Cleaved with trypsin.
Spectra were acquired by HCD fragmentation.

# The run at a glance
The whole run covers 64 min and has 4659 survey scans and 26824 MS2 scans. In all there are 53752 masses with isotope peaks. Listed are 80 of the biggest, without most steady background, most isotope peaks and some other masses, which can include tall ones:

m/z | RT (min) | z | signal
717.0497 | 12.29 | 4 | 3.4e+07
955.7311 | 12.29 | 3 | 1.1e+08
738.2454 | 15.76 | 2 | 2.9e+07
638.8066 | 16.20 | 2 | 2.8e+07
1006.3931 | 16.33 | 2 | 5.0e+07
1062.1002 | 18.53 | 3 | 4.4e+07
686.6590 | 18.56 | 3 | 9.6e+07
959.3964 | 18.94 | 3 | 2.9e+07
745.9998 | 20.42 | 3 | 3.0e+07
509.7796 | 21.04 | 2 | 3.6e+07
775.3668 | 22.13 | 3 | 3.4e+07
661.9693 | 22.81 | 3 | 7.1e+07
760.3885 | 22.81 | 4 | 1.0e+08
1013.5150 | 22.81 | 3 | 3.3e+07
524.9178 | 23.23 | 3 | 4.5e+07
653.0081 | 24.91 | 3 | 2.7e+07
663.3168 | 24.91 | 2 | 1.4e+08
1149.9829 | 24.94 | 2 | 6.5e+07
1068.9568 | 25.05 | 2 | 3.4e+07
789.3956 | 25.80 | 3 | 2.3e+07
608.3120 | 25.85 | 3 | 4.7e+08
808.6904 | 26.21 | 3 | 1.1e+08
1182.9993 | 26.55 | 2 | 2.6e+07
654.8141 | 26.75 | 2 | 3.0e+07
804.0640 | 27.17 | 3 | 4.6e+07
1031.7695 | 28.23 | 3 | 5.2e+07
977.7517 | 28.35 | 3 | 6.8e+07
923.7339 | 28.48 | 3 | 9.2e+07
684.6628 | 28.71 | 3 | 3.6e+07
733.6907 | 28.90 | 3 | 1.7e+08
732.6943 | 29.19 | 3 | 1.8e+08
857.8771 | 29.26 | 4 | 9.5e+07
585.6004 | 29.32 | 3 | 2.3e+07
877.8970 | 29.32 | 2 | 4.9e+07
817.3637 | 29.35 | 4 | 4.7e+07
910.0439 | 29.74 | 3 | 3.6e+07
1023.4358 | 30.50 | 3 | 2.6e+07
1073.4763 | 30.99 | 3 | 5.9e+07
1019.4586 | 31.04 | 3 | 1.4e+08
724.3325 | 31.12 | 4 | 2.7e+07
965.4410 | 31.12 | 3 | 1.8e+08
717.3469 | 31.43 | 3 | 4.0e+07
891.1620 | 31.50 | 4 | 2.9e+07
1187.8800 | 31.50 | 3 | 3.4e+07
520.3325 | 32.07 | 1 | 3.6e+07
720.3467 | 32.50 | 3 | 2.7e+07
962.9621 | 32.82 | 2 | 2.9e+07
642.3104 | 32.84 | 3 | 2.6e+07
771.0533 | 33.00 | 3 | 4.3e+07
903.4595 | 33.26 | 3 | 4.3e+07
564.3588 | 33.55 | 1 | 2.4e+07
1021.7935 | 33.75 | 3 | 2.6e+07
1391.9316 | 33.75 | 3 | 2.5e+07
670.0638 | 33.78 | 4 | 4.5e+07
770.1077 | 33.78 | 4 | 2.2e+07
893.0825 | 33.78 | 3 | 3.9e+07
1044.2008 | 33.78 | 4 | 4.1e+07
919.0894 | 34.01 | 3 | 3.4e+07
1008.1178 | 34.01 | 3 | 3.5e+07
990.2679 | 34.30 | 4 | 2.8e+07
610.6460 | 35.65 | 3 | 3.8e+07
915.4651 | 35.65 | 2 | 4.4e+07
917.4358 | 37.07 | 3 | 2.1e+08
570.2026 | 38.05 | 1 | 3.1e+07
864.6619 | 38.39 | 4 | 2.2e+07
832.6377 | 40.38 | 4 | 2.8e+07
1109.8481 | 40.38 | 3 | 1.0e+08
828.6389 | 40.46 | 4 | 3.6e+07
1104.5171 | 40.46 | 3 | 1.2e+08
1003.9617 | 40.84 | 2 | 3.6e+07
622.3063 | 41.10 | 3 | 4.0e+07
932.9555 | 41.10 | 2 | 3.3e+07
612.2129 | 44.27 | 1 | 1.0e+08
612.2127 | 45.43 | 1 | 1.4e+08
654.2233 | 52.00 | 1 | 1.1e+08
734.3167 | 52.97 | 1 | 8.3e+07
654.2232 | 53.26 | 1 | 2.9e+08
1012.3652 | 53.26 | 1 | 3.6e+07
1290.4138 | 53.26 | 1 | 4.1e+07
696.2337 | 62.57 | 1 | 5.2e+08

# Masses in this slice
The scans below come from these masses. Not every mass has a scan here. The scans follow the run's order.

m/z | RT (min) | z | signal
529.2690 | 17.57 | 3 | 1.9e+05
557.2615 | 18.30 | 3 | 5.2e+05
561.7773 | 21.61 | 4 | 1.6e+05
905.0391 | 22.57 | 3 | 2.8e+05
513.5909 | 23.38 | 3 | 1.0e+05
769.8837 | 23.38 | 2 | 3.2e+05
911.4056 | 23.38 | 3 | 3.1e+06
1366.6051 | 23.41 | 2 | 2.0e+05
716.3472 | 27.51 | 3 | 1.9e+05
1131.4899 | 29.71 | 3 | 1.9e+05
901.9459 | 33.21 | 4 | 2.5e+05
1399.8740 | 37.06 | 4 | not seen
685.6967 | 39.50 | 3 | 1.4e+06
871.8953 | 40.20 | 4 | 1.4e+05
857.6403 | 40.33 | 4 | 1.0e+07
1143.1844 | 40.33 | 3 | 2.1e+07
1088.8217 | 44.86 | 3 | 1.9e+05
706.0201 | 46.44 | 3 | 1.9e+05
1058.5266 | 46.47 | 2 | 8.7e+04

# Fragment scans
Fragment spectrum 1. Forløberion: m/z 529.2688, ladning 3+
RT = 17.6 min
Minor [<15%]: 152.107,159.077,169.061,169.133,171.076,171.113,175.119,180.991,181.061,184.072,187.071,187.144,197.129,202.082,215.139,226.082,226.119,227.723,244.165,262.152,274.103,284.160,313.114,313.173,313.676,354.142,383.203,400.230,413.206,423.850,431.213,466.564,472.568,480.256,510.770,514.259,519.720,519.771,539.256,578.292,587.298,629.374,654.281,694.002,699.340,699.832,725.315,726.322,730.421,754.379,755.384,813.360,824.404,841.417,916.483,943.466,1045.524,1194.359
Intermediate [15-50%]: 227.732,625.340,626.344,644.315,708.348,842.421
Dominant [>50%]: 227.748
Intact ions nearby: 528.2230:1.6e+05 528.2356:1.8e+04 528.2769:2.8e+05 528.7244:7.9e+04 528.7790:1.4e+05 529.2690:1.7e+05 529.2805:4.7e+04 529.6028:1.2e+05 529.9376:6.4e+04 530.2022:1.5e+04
Leading candidate: GIQNQEGETTGARPK, very strong, 99%
Peak annotations: 171.113 b2, 244.165 y2, 472.568 y13+++, 514.259 y10-H2O++, 578.292 y11-H2O++, 587.298 y11++, 629.374 y6, 644.315 y12++, 699.340 y13-H2O++, 699.832 y13-NH3++, 708.348 y13++, 730.421 y7, 916.483 y9, 1045.524 y10
Probable co-eluting peptide: LTSEPQPQR [z=2] - 175.119 y1, 215.139 b2, 400.230 y3, 431.213 b4, 625.340 y5, 754.379 y6, 841.417 y7

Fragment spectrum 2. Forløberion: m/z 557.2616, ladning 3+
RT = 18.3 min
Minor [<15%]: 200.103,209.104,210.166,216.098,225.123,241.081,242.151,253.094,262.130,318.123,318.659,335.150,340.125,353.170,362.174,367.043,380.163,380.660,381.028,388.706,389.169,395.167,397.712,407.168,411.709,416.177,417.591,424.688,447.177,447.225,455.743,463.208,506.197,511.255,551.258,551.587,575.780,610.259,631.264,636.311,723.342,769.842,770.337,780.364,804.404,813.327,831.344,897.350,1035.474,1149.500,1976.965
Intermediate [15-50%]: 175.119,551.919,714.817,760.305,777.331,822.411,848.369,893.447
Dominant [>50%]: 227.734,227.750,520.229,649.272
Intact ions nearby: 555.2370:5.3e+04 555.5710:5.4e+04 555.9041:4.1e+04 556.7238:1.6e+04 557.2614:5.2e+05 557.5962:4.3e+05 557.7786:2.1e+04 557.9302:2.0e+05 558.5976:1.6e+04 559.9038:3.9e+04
Leading candidate: IQAAHDSVAQEGQC(cam)R, very strong, 99%
Peak annotations: 175.119 y1, 200.103 internal QA, 209.104 internal AH, 225.123 b2-NH3, 242.151 b2, 253.094 internal HD, 318.123 y2-NH3, 318.659 b6++, 335.150 y2, 340.125 internal HDS, 353.170 b7-H2O++, 362.174 b7++, 380.163 y6-H2O++, 380.660 y6-NH3++, 389.169 y6++, 395.167 internal AAHD, 411.709 b8++, 416.177 y7-NH3++, 424.688 y7++, 447.225 b9++, 463.208 y3, 511.255 b10++, 520.229 y4, 551.258 precursor-H2O+++, 551.587 precursor-NH3+++, 575.780 b11++, 631.264 y5-H2O, 636.311 b6, 649.272 y5, 714.817 y13++, 723.342 b7, 760.305 y6-NH3, 769.842 y14-H2O++, 770.337 y14-NH3++, 777.331 y6, 804.404 b8-H2O, 822.411 b8, 831.344 y7-NH3, 848.369 y7, 893.447 b9, 1149.500 y10

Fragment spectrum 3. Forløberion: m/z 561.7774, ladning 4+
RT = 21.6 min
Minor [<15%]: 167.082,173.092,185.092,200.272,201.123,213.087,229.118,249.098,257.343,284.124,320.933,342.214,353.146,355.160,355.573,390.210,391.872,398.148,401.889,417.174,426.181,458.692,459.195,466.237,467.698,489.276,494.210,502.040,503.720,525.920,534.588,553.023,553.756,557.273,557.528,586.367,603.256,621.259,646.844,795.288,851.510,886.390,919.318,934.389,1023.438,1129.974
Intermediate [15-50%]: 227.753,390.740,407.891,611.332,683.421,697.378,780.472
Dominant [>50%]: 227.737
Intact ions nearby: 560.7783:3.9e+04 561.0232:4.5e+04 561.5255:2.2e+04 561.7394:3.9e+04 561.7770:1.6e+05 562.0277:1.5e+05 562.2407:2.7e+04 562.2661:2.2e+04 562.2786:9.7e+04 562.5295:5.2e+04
Leading candidate: EHPEQTETAPDASAPPSVRPK, strong, 90%
Peak annotations: 167.082 internal PS-H2O, 173.092 internal TA, 185.092 internal PS, 213.087 internal PD, 249.098 b2-H2O, 284.124 internal APD, 342.214 y6++, 353.146 b6-NH3++, 355.160 internal PEQ, 390.740 y7++, 407.891 y12+++, 417.174 b7-H2O++, 426.181 b7++, 467.698 b8-H2O++, 557.273 precursor-H2O++++, 557.528 precursor-H2O++++ M+1, 586.367 y5, 603.256 b5-H2O, 611.332 y12++, 621.259 b5, 683.421 y6, 697.378 y14++, 780.472 y7, 851.510 y8, 934.389 b8-H2O, 1023.438 b9

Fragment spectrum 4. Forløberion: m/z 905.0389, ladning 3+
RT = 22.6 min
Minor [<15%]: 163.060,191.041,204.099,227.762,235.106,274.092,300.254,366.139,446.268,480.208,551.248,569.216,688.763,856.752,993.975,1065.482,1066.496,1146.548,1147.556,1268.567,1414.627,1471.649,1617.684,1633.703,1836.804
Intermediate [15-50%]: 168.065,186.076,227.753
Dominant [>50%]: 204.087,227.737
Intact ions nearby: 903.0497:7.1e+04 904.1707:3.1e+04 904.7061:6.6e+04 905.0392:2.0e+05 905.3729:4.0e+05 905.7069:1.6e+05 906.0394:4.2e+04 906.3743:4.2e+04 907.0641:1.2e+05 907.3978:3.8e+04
Leading candidate: DAN(HexNAc5Hex3Fuc1)LTAMSDK, strong, 90%
Peak annotations: 168.065 oxonium HexNAc-2H2O, 186.076 oxonium HexNAc-H2O, 204.087 oxonium HexNAc, 366.139 oxonium HexHexNAc, 480.208 y4, 551.248 y5, 1065.482 Y0, 1268.567 Y1, 1414.627 Y1+Fuc, 1471.649 Y2, 1617.684 Y2+Fuc, 1633.703 Y3

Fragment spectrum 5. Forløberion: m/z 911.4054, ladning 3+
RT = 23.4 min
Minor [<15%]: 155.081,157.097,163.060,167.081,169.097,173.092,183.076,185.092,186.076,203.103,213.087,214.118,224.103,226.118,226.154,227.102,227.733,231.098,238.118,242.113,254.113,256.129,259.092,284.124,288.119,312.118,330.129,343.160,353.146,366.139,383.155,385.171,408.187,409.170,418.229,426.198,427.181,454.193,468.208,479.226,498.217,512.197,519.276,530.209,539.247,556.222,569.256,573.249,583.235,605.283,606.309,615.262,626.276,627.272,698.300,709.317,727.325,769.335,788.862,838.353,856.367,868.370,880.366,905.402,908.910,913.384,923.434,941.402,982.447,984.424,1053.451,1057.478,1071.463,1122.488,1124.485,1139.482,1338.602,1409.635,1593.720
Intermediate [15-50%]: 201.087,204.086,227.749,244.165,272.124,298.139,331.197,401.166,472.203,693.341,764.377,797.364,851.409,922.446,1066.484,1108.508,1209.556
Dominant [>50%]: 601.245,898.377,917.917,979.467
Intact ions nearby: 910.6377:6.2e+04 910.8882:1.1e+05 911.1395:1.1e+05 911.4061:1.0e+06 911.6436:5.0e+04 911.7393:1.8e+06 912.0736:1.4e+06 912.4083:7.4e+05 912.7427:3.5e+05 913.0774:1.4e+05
Leading candidate: EAAEAEPAEPGSPSAETEGASASSTSSPK, very strong, 99%
Peak annotations: 155.081 internal PG, 157.097 y3-H2O++, 167.081 internal SP-H2O, 169.097 internal PA, 173.092 a2, 183.076 b2-H2O, 185.092 internal SP, 201.087 b2, 203.103 internal ET-CO, 213.087 internal ET-H2O, 224.103 internal PGS-H2O, 226.154 y2-H2O, 227.102 internal EP, 231.098 internal ET, 238.118 internal PSA-H2O, 242.113 internal PGS, 244.165 y2, 254.113 b3-H2O, 256.129 internal PSA, 272.124 b3, 284.124 internal EPG, 288.119 internal SAE, 298.139 internal AEP, 312.118 internal EAE-H2O, 330.129 internal EAE, 331.197 y3, 343.160 internal AAEA, 383.155 b4-H2O, 385.171 internal PSAE, 401.166 b4, 418.229 y4, 426.198 internal PGSPS, 427.181 internal EAEP, 454.193 b5-H2O, 472.203 b5, 519.276 y5, 539.247 internal PAEPGS, 573.249 a6, 583.235 b6-H2O, 601.245 b6, 605.283 y13++, 606.309 y6, 615.262 internal PSAETE, 693.341 y7, 698.300 b7, 764.377 y8, 769.335 b8, 797.364 y17++, 851.409 y9, 880.366 b9-H2O, 898.377 b9, 905.402 precursor-H2O+++, 908.910 y20-H2O++, 917.917 y20++, 922.446 y10, 979.467 y11, 982.447 y21++, 1057.478 y23-H2O++, 1066.484 y23++, 1108.508 y12, 1122.488 y24-NH3++, 1139.482 b12, 1209.556 y13, 1338.602 y14, 1409.635 y15, 1593.720 y17

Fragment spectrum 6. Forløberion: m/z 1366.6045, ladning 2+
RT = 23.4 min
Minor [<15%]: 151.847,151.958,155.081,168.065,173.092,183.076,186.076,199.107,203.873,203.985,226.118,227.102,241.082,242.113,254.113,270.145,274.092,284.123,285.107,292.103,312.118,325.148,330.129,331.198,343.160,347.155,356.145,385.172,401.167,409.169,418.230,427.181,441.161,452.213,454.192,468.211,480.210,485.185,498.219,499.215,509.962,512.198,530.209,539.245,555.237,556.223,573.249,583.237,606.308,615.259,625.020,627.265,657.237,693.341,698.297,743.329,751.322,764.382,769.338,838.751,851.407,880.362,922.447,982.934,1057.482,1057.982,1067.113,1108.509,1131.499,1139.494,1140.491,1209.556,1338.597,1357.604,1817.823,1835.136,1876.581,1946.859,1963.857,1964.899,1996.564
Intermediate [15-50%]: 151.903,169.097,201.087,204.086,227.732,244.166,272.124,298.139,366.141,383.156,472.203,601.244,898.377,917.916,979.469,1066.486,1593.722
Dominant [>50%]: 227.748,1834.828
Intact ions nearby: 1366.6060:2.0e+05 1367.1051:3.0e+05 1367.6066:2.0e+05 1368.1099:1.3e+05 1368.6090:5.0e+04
Same neutral mass as scan 5, in a different charge state and at about the same time. Shared peaks include that scan's y10, y11, y12, y13, y14, y17, y20++ and y23++.
Leading candidate: EAAEAEPAEPGSPSAETEGASASSTSSPK, very strong, 99%
Peak annotations: 155.081 internal PG, 169.097 internal PA, 173.092 a2, 183.076 b2-H2O, 199.107 internal EP-CO, 201.087 b2, 227.102 internal EP, 242.113 internal PGS, 244.166 y2, 254.113 b3-H2O, 272.124 b3, 284.123 internal EPG, 298.139 internal AEP, 312.118 internal EAE-H2O, 330.129 internal EAE, 331.198 y3, 343.160 internal AAEA, 347.155 internal ASST, 383.156 b4-H2O, 385.172 internal PSAE, 401.167 b4, 418.230 y4, 427.181 internal EAEP, 452.213 internal PAEPG, 454.192 b5-H2O, 472.203 b5, 539.245 internal PAEPGS, 573.249 a6, 583.237 b6-H2O, 601.244 b6, 606.308 y6, 615.259 internal PSAETE, 693.341 y7, 698.297 b7, 751.322 b8-H2O, 764.382 y8, 769.338 b8, 851.407 y9, 880.362 b9-H2O, 898.377 b9, 917.916 y20++, 922.447 y10, 979.469 y11, 1057.482 y23-H2O++, 1057.982 y23-H2O++ M+1, 1066.486 y23++, 1108.509 y12, 1139.494 b12, 1140.491 b12 M+1, 1209.556 y13, 1338.597 y14, 1357.604 precursor-H2O++, 1593.722 y17, 1834.828 y20, 1946.859 y21-NH3, 1963.857 y21

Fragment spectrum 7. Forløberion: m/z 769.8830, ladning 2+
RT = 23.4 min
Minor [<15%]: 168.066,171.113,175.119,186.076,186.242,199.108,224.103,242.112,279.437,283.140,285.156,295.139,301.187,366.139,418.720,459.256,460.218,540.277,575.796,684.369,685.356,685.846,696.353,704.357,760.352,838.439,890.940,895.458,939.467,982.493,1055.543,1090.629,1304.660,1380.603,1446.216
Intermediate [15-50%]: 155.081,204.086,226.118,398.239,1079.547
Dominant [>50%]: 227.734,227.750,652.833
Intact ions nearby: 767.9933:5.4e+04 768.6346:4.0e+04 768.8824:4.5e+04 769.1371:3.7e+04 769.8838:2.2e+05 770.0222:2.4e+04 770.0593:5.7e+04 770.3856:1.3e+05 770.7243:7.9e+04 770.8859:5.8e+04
Leading candidate: FSPGAPSGPGPQPSQK, very strong, 99%
Peak annotations: 224.103 internal SPG-H2O, 226.118 internal PGA, 242.112 internal SPG, 283.140 internal GPQ, 459.256 y4, 460.218 b5, 540.277 y11++, 575.796 y12++, 652.833 y14++, 684.369 y6, 696.353 y15++, 838.439 y8, 895.458 y9, 982.493 y10, 1079.547 y11, 1304.660 y14

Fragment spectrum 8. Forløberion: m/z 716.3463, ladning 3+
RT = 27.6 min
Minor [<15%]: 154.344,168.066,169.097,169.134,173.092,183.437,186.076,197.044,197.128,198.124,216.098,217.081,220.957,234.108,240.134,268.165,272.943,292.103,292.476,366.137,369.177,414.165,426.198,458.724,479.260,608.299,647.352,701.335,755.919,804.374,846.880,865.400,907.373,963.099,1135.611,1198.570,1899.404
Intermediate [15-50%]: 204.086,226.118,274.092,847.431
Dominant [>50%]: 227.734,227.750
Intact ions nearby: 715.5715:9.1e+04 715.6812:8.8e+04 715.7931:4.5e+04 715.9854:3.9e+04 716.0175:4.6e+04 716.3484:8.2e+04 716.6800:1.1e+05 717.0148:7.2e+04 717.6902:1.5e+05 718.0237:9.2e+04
Leading candidate: APAPAAPAAEPQAEAPVASSEQS, strong, 90%
Peak annotations: 169.097 b2, 216.098 y2-H2O, 217.081 y2-NH3, 234.108 y2, 240.134 b3, 479.260 b6, 647.352 b8, 804.374 y8, 847.431 b10

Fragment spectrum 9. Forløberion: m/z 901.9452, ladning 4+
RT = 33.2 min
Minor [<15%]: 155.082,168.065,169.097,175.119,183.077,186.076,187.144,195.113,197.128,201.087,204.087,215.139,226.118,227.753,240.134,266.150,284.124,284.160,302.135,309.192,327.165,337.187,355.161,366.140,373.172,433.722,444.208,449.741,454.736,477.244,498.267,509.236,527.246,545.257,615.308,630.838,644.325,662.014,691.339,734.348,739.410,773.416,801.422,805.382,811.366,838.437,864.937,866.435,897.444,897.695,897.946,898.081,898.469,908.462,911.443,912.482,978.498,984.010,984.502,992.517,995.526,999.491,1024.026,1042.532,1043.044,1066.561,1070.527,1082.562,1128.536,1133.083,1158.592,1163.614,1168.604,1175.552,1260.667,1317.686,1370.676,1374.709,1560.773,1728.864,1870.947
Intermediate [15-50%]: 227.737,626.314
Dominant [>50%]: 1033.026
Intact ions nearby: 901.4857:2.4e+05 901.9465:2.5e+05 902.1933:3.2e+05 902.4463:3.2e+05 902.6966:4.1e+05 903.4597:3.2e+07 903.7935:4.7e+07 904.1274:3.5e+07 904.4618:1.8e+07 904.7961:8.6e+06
Leading candidate: ITSVSTGNLC(cam)TEEQTPPPRPEAYPIPTQTYTR, weak, 60%; else something unlisted, weak, 40%
Peak annotations: 175.119 y1, 187.144 a2, 197.128 b2-H2O, 215.139 b2, 284.160 b3-H2O, 433.722 y7++, 662.014 y17+++, 866.435 y7, 897.444 precursor-H2O++++, 897.695 precursor-NH3++++, 897.946 precursor-NH3++++ M+1, 911.443 y23+++, 984.010 y17-NH3++, 992.517 y17++, 1043.044 y18++

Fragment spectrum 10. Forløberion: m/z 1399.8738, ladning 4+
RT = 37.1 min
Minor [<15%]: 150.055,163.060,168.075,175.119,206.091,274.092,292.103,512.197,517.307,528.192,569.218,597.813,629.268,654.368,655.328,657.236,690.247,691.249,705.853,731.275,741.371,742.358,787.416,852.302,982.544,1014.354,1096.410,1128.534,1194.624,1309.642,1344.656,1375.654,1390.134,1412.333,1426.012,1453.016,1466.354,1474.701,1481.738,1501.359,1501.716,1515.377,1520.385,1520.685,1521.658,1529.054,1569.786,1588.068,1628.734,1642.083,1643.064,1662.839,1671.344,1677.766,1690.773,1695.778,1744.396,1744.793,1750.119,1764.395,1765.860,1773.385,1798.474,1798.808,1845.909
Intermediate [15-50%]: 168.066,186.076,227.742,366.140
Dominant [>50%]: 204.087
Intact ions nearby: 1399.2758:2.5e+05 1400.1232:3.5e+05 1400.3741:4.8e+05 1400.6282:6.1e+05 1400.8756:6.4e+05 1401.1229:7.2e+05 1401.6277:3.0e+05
Leading candidate: QENISVGSVLLTVNATDPDSLQHQTIR, glycosylated (about 2661 Da of glycan, composition uncertain), strong, 90%
Peak annotations: 168.066 oxonium HexNAc-2H2O, 175.119 y1, 186.076 oxonium HexNAc-H2O, 204.087 oxonium HexNAc, 366.140 oxonium HexHexNAc, 512.197 oxonium HexHexNAcFuc, 517.307 y4, 528.192 oxonium Hex2HexNAc, 597.813 y10++, 654.368 y5, 655.328 y11++, 705.853 y12++, 741.371 y13++, 982.544 y8, 1194.624 y10, 1309.642 y11, 1481.738 y13, 1569.786 Y1++, 1671.344 Y2++

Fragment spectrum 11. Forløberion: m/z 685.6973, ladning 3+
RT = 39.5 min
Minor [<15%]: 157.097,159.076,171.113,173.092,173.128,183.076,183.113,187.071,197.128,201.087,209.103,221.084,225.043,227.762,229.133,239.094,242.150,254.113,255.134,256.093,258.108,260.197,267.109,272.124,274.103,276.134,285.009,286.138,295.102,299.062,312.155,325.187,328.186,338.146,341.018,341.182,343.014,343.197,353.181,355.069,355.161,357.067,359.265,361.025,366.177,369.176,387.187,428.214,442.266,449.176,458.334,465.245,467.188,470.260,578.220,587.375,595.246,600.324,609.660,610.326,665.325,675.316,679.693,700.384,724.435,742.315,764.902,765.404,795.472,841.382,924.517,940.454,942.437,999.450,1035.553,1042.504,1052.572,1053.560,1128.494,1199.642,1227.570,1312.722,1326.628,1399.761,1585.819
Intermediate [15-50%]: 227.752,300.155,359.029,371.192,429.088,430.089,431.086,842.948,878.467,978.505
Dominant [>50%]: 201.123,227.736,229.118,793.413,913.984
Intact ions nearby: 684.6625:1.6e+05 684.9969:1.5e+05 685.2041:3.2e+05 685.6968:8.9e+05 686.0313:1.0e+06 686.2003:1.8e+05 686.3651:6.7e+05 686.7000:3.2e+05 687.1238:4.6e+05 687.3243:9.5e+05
Leading candidate: VEAAVGESLFQEAHEVVLK, very strong, 99%
Peak annotations: 157.097 internal VG, 159.076 internal GE-CO, 171.113 internal AV, 173.092 internal EA-CO, 183.076 internal EA-H2O, 187.071 internal GE, 201.087 internal EA, 201.123 a2, 209.103 internal AH, 229.118 b2, 242.150 internal AAV, 254.113 internal EAA-H2O, 256.093 internal GES-H2O, 258.108 internal QE, 260.197 y2, 267.109 internal HE, 272.124 internal EAA, 274.103 internal GES, 276.134 internal FQ, 286.138 internal VGE, 300.155 b3, 328.186 internal EVV, 338.146 internal EAH, 343.197 a4, 353.181 b4-H2O, 359.265 y3, 366.177 internal HEV, 371.192 b4, 387.187 internal GESL, 442.266 a5, 458.334 y4, 465.245 internal HEVV, 467.188 internal EAHE, 470.260 b5, 587.375 y5, 600.324 y10++, 609.660 y17+++, 679.693 precursor-H2O+++, 700.384 y12++, 724.435 y6, 764.902 y13++, 765.404 y13++ M+1, 793.413 y14++, 795.472 y7, 842.948 y15++, 878.467 y16++, 913.984 y17++, 924.517 y8, 978.505 y18++, 1035.553 y9-NH3, 1052.572 y9, 1199.642 y10, 1312.722 y11, 1399.761 y12, 1585.819 y14

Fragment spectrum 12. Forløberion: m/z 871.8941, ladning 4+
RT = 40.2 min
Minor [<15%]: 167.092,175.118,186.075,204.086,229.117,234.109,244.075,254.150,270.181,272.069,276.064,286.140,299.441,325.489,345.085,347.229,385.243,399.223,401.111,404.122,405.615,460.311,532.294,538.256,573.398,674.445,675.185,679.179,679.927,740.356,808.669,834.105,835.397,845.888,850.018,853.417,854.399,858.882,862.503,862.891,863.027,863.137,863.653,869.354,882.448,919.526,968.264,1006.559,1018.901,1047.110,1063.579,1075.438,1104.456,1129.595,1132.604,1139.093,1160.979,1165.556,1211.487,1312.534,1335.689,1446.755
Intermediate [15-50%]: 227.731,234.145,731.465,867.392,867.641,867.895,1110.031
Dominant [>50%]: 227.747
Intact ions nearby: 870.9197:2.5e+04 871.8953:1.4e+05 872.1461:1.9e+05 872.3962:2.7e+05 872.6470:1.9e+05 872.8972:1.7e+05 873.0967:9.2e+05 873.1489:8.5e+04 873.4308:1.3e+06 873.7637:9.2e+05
Leading candidate: EC(cam)ENC(cam)DC(cam)LQGFQLTH(cam)SLGGGTGSGMGTLLISK, very weak, 30%; else something unlisted, moderate, 70%
Peak annotations: 234.145 y2, 272.069 b2-H2O, 347.229 y3, 385.243 internal GTLL, 401.111 b3-H2O, 404.122 internal C(cam)EN, 460.311 y4, 532.294 y11++, 573.398 y5, 674.445 y6, 675.185 b5-H2O, 731.465 y7, 862.503 y8, 867.392 precursor-H2O++++, 867.641 precursor-NH3++++, 867.895 precursor-NH3++++ M+1, 919.526 y9, 968.264 b7, 1006.559 y10, 1018.901 b16++, 1063.579 y11, 1075.438 b17++, 1129.595 y23-H2O++, 1160.979 b20++, 1211.487 b21++, 1335.689 y15

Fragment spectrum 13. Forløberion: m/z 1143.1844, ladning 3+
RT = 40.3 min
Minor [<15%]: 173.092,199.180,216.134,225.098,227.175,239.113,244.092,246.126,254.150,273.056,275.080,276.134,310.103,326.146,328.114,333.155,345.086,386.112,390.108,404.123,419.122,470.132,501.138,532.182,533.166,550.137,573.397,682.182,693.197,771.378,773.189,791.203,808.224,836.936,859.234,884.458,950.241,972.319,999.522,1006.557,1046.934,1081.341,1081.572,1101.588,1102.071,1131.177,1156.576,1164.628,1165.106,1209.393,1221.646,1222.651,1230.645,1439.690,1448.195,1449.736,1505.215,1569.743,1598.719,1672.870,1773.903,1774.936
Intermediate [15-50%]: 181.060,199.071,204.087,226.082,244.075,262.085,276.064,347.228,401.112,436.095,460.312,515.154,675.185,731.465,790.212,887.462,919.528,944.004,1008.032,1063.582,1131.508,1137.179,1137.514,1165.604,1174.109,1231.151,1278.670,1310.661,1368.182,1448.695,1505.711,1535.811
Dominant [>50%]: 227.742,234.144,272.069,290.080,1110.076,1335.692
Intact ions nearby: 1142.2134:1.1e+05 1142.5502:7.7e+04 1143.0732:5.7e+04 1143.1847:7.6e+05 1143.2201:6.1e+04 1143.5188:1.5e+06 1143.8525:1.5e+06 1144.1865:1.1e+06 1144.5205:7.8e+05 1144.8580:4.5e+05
Leading candidate: EC(cam)ENC(cam)DC(cam)LQGFQLTHSLGGGTGSGMGTLLISK, very strong, 99%
Peak annotations: 199.180 internal LL-CO, 216.134 y2-H2O, 225.098 internal HS, 226.082 internal EN-H2O, 227.175 internal LL, 234.144 y2, 239.113 internal TH, 244.092 internal EN, 262.085 a2, 272.069 b2-H2O, 275.080 internal NC(cam), 276.064 internal C(cam)D, 276.134 internal FQ, 290.080 b2, 326.146 internal THS, 333.155 internal QGF, 347.228 y3, 386.112 internal C(cam)EN-H2O, 390.108 internal NC(cam)D, 401.112 b3-H2O, 404.123 internal C(cam)EN, 419.122 b3, 436.095 internal C(cam)DC(cam), 460.312 y4, 515.154 b4-H2O, 533.166 b4, 550.137 internal NC(cam)DC(cam), 573.397 y5, 675.185 b5-H2O, 693.197 b5, 731.465 y7, 790.212 b6-H2O, 791.203 b6-NH3, 808.224 b6, 836.936 y18++, 887.462 y19++, 919.528 y9, 944.004 y20++, 950.241 b7-H2O, 999.522 y21-NH3++, 1006.557 y10, 1008.032 y21++, 1046.934 b17++, 1063.582 y11, 1081.341 b8, 1081.572 y22++, 1110.076 y23++, 1137.179 precursor-H2O+++, 1137.514 precursor-NH3+++, 1164.628 y12, 1165.106 y24-H2O++, 1174.109 y24++, 1209.393 b9, 1221.646 y13, 1222.651 y13 M+1, 1230.645 y25++, 1231.151 y25++ M+1, 1278.670 y14, 1310.661 y26++, 1335.692 y15, 1368.182 y27++, 1439.690 y28-NH3++, 1448.195 y28++, 1448.695 y28++ M+1, 1505.215 y29++, 1505.711 y29++ M+1, 1535.811 y17, 1569.743 y30++, 1672.870 y18, 1773.903 y19

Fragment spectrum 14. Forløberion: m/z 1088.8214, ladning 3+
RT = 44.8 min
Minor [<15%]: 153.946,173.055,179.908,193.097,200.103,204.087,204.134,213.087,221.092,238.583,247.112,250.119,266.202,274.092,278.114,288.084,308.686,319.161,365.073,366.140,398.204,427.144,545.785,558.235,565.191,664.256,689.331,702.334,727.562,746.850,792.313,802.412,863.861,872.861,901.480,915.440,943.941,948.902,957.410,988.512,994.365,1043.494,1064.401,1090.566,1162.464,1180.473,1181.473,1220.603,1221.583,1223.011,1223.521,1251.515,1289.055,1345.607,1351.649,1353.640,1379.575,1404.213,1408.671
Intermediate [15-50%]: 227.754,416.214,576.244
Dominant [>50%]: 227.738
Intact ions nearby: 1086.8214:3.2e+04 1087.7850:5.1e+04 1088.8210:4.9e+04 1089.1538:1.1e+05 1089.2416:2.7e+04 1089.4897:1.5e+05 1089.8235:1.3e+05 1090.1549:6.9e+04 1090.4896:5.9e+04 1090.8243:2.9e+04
Leading candidate: NYDGDVQSDSVAQGYGSLGMMTSVLIC(cam)PDGK, very strong, 99%
Peak annotations: 173.055 internal DG, 193.097 internal GY-CO, 200.103 internal AQ, 204.134 y2, 213.087 internal PD, 221.092 internal GY, 250.119 a2, 278.114 b2, 288.084 internal DGD, 319.161 y3, 398.204 y4-H2O, 416.214 y4, 558.235 y5-H2O, 565.191 b5, 576.244 y5, 664.256 b6, 689.331 y6, 792.313 b7, 802.412 y7, 901.480 y8, 988.512 y9, 994.365 b9, 1162.464 b11-H2O, 1180.473 b11, 1181.473 b11 M+1, 1220.603 y11, 1223.521 a12, 1251.515 b12, 1351.649 y12, 1379.575 b13, 1408.671 y13

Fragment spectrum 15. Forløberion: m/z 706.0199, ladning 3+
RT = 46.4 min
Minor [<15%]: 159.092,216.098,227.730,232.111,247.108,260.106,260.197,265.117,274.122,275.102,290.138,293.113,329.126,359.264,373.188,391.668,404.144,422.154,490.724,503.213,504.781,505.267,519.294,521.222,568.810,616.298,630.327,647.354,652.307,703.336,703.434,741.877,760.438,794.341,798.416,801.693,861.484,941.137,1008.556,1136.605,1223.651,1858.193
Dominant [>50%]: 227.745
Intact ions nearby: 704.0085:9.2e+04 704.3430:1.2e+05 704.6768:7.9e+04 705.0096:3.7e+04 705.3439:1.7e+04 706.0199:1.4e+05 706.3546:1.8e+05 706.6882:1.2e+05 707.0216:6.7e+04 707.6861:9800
Leading candidate: EYEVLC(cam)VSQFTLQC(cam)VLK, very strong, 99%
Peak annotations: 216.098 internal SQ, 232.111 internal C(cam)V-CO, 260.106 internal C(cam)V, 260.197 y2, 265.117 a2, 274.122 internal LC(cam), 275.102 b2-H2O, 293.113 b2, 359.264 y3, 373.188 internal VLC(cam), 404.144 b3-H2O, 422.154 b3, 503.213 b4-H2O, 504.781 y8++, 505.267 internal YEVL, 519.294 y4, 521.222 b4, 568.810 y9++, 616.298 b5-H2O, 630.327 y5-NH3, 647.354 y5, 741.877 y12++, 760.438 y6, 794.341 b6, 798.416 y13++, 861.484 y7, 1008.556 y8, 1136.605 y9, 1223.651 y10

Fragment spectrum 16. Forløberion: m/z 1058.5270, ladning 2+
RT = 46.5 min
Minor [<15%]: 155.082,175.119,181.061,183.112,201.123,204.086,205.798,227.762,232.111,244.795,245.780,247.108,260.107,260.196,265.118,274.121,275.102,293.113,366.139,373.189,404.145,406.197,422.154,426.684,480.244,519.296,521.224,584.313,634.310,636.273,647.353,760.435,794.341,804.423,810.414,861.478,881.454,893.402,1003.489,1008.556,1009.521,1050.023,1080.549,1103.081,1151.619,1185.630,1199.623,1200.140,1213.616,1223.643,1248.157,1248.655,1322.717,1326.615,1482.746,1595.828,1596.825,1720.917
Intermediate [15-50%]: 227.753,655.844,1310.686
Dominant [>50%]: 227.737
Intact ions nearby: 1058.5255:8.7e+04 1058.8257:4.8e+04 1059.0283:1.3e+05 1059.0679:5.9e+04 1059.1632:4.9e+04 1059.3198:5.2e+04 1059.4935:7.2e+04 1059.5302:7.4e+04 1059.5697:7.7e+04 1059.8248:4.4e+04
Same neutral mass as scan 15, at another charge and at about the same time. Recurring here: scan 15's b6, y2, y4, y5, y6, y7, y8 and y10.
Leading candidate: EYEVLC(cam)VSQFTLQC(cam)VLK, very strong, 99%
Peak annotations: 260.196 y2, 265.118 a2, 275.102 b2-H2O, 293.113 b2, 373.189 internal VLC(cam), 404.145 b3-H2O, 422.154 b3, 519.296 y4, 521.224 b4, 634.310 b5, 647.353 y5, 760.435 y6, 794.341 b6, 861.478 y7, 893.402 b7, 1008.556 y8, 1050.023 precursor-NH3++, 1223.643 y10, 1322.717 y11, 1482.746 y12, 1595.828 y13, 1596.825 y13 M+1
Probable co-eluting peptide: ESTFGYVHGVSGPVVTAC(cam)DMAGAAMYELVR [z=3] - 175.119 y1, 810.414 y6, 881.454 y7, 1080.549 y10, 1326.615 y12

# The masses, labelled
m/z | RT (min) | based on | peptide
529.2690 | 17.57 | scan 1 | GIQNQEGETTGARPK
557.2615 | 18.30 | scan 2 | IQAAHDSVAQEGQC(cam)R
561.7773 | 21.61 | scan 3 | EHPEQTETAPDASAPPSVRPK
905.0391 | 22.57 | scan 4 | DAN(HexNAc5Hex3Fuc1)LTAMSDK
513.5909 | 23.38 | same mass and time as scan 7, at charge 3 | FSPGAPSGPGPQPSQK
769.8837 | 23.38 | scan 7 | FSPGAPSGPGPQPSQK
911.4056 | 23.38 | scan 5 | EAAEAEPAEPGSPSAETEGASASSTSSPK
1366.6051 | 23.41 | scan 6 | EAAEAEPAEPGSPSAETEGASASSTSSPK
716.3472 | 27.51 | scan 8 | APAPAAPAAEPQAEAPVASSEQS
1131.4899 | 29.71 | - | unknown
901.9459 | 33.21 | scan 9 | ITSVSTGNLC(cam)TEEQTPPPRPEAYPIPTQTYTR (uncertain)
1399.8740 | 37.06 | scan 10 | QENISVGSVLLTVNATDPDSLQHQTIR carrying about 2661 Da of N-glycan of unsettled composition
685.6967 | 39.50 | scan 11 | VEAAVGESLFQEAHEVVLK
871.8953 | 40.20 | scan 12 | EC(cam)ENC(cam)DC(cam)LQGFQLTH(cam)SLGGGTGSGMGTLLISK (only a guess)
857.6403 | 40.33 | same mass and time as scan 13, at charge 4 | EC(cam)ENC(cam)DC(cam)LQGFQLTHSLGGGTGSGMGTLLISK
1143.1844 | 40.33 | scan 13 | EC(cam)ENC(cam)DC(cam)LQGFQLTHSLGGGTGSGMGTLLISK
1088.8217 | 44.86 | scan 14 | NYDGDVQSDSVAQGYGSLGMMTSVLIC(cam)PDGK
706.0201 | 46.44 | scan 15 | EYEVLC(cam)VSQFTLQC(cam)VLK
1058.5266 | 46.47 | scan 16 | EYEVLC(cam)VSQFTLQC(cam)VLK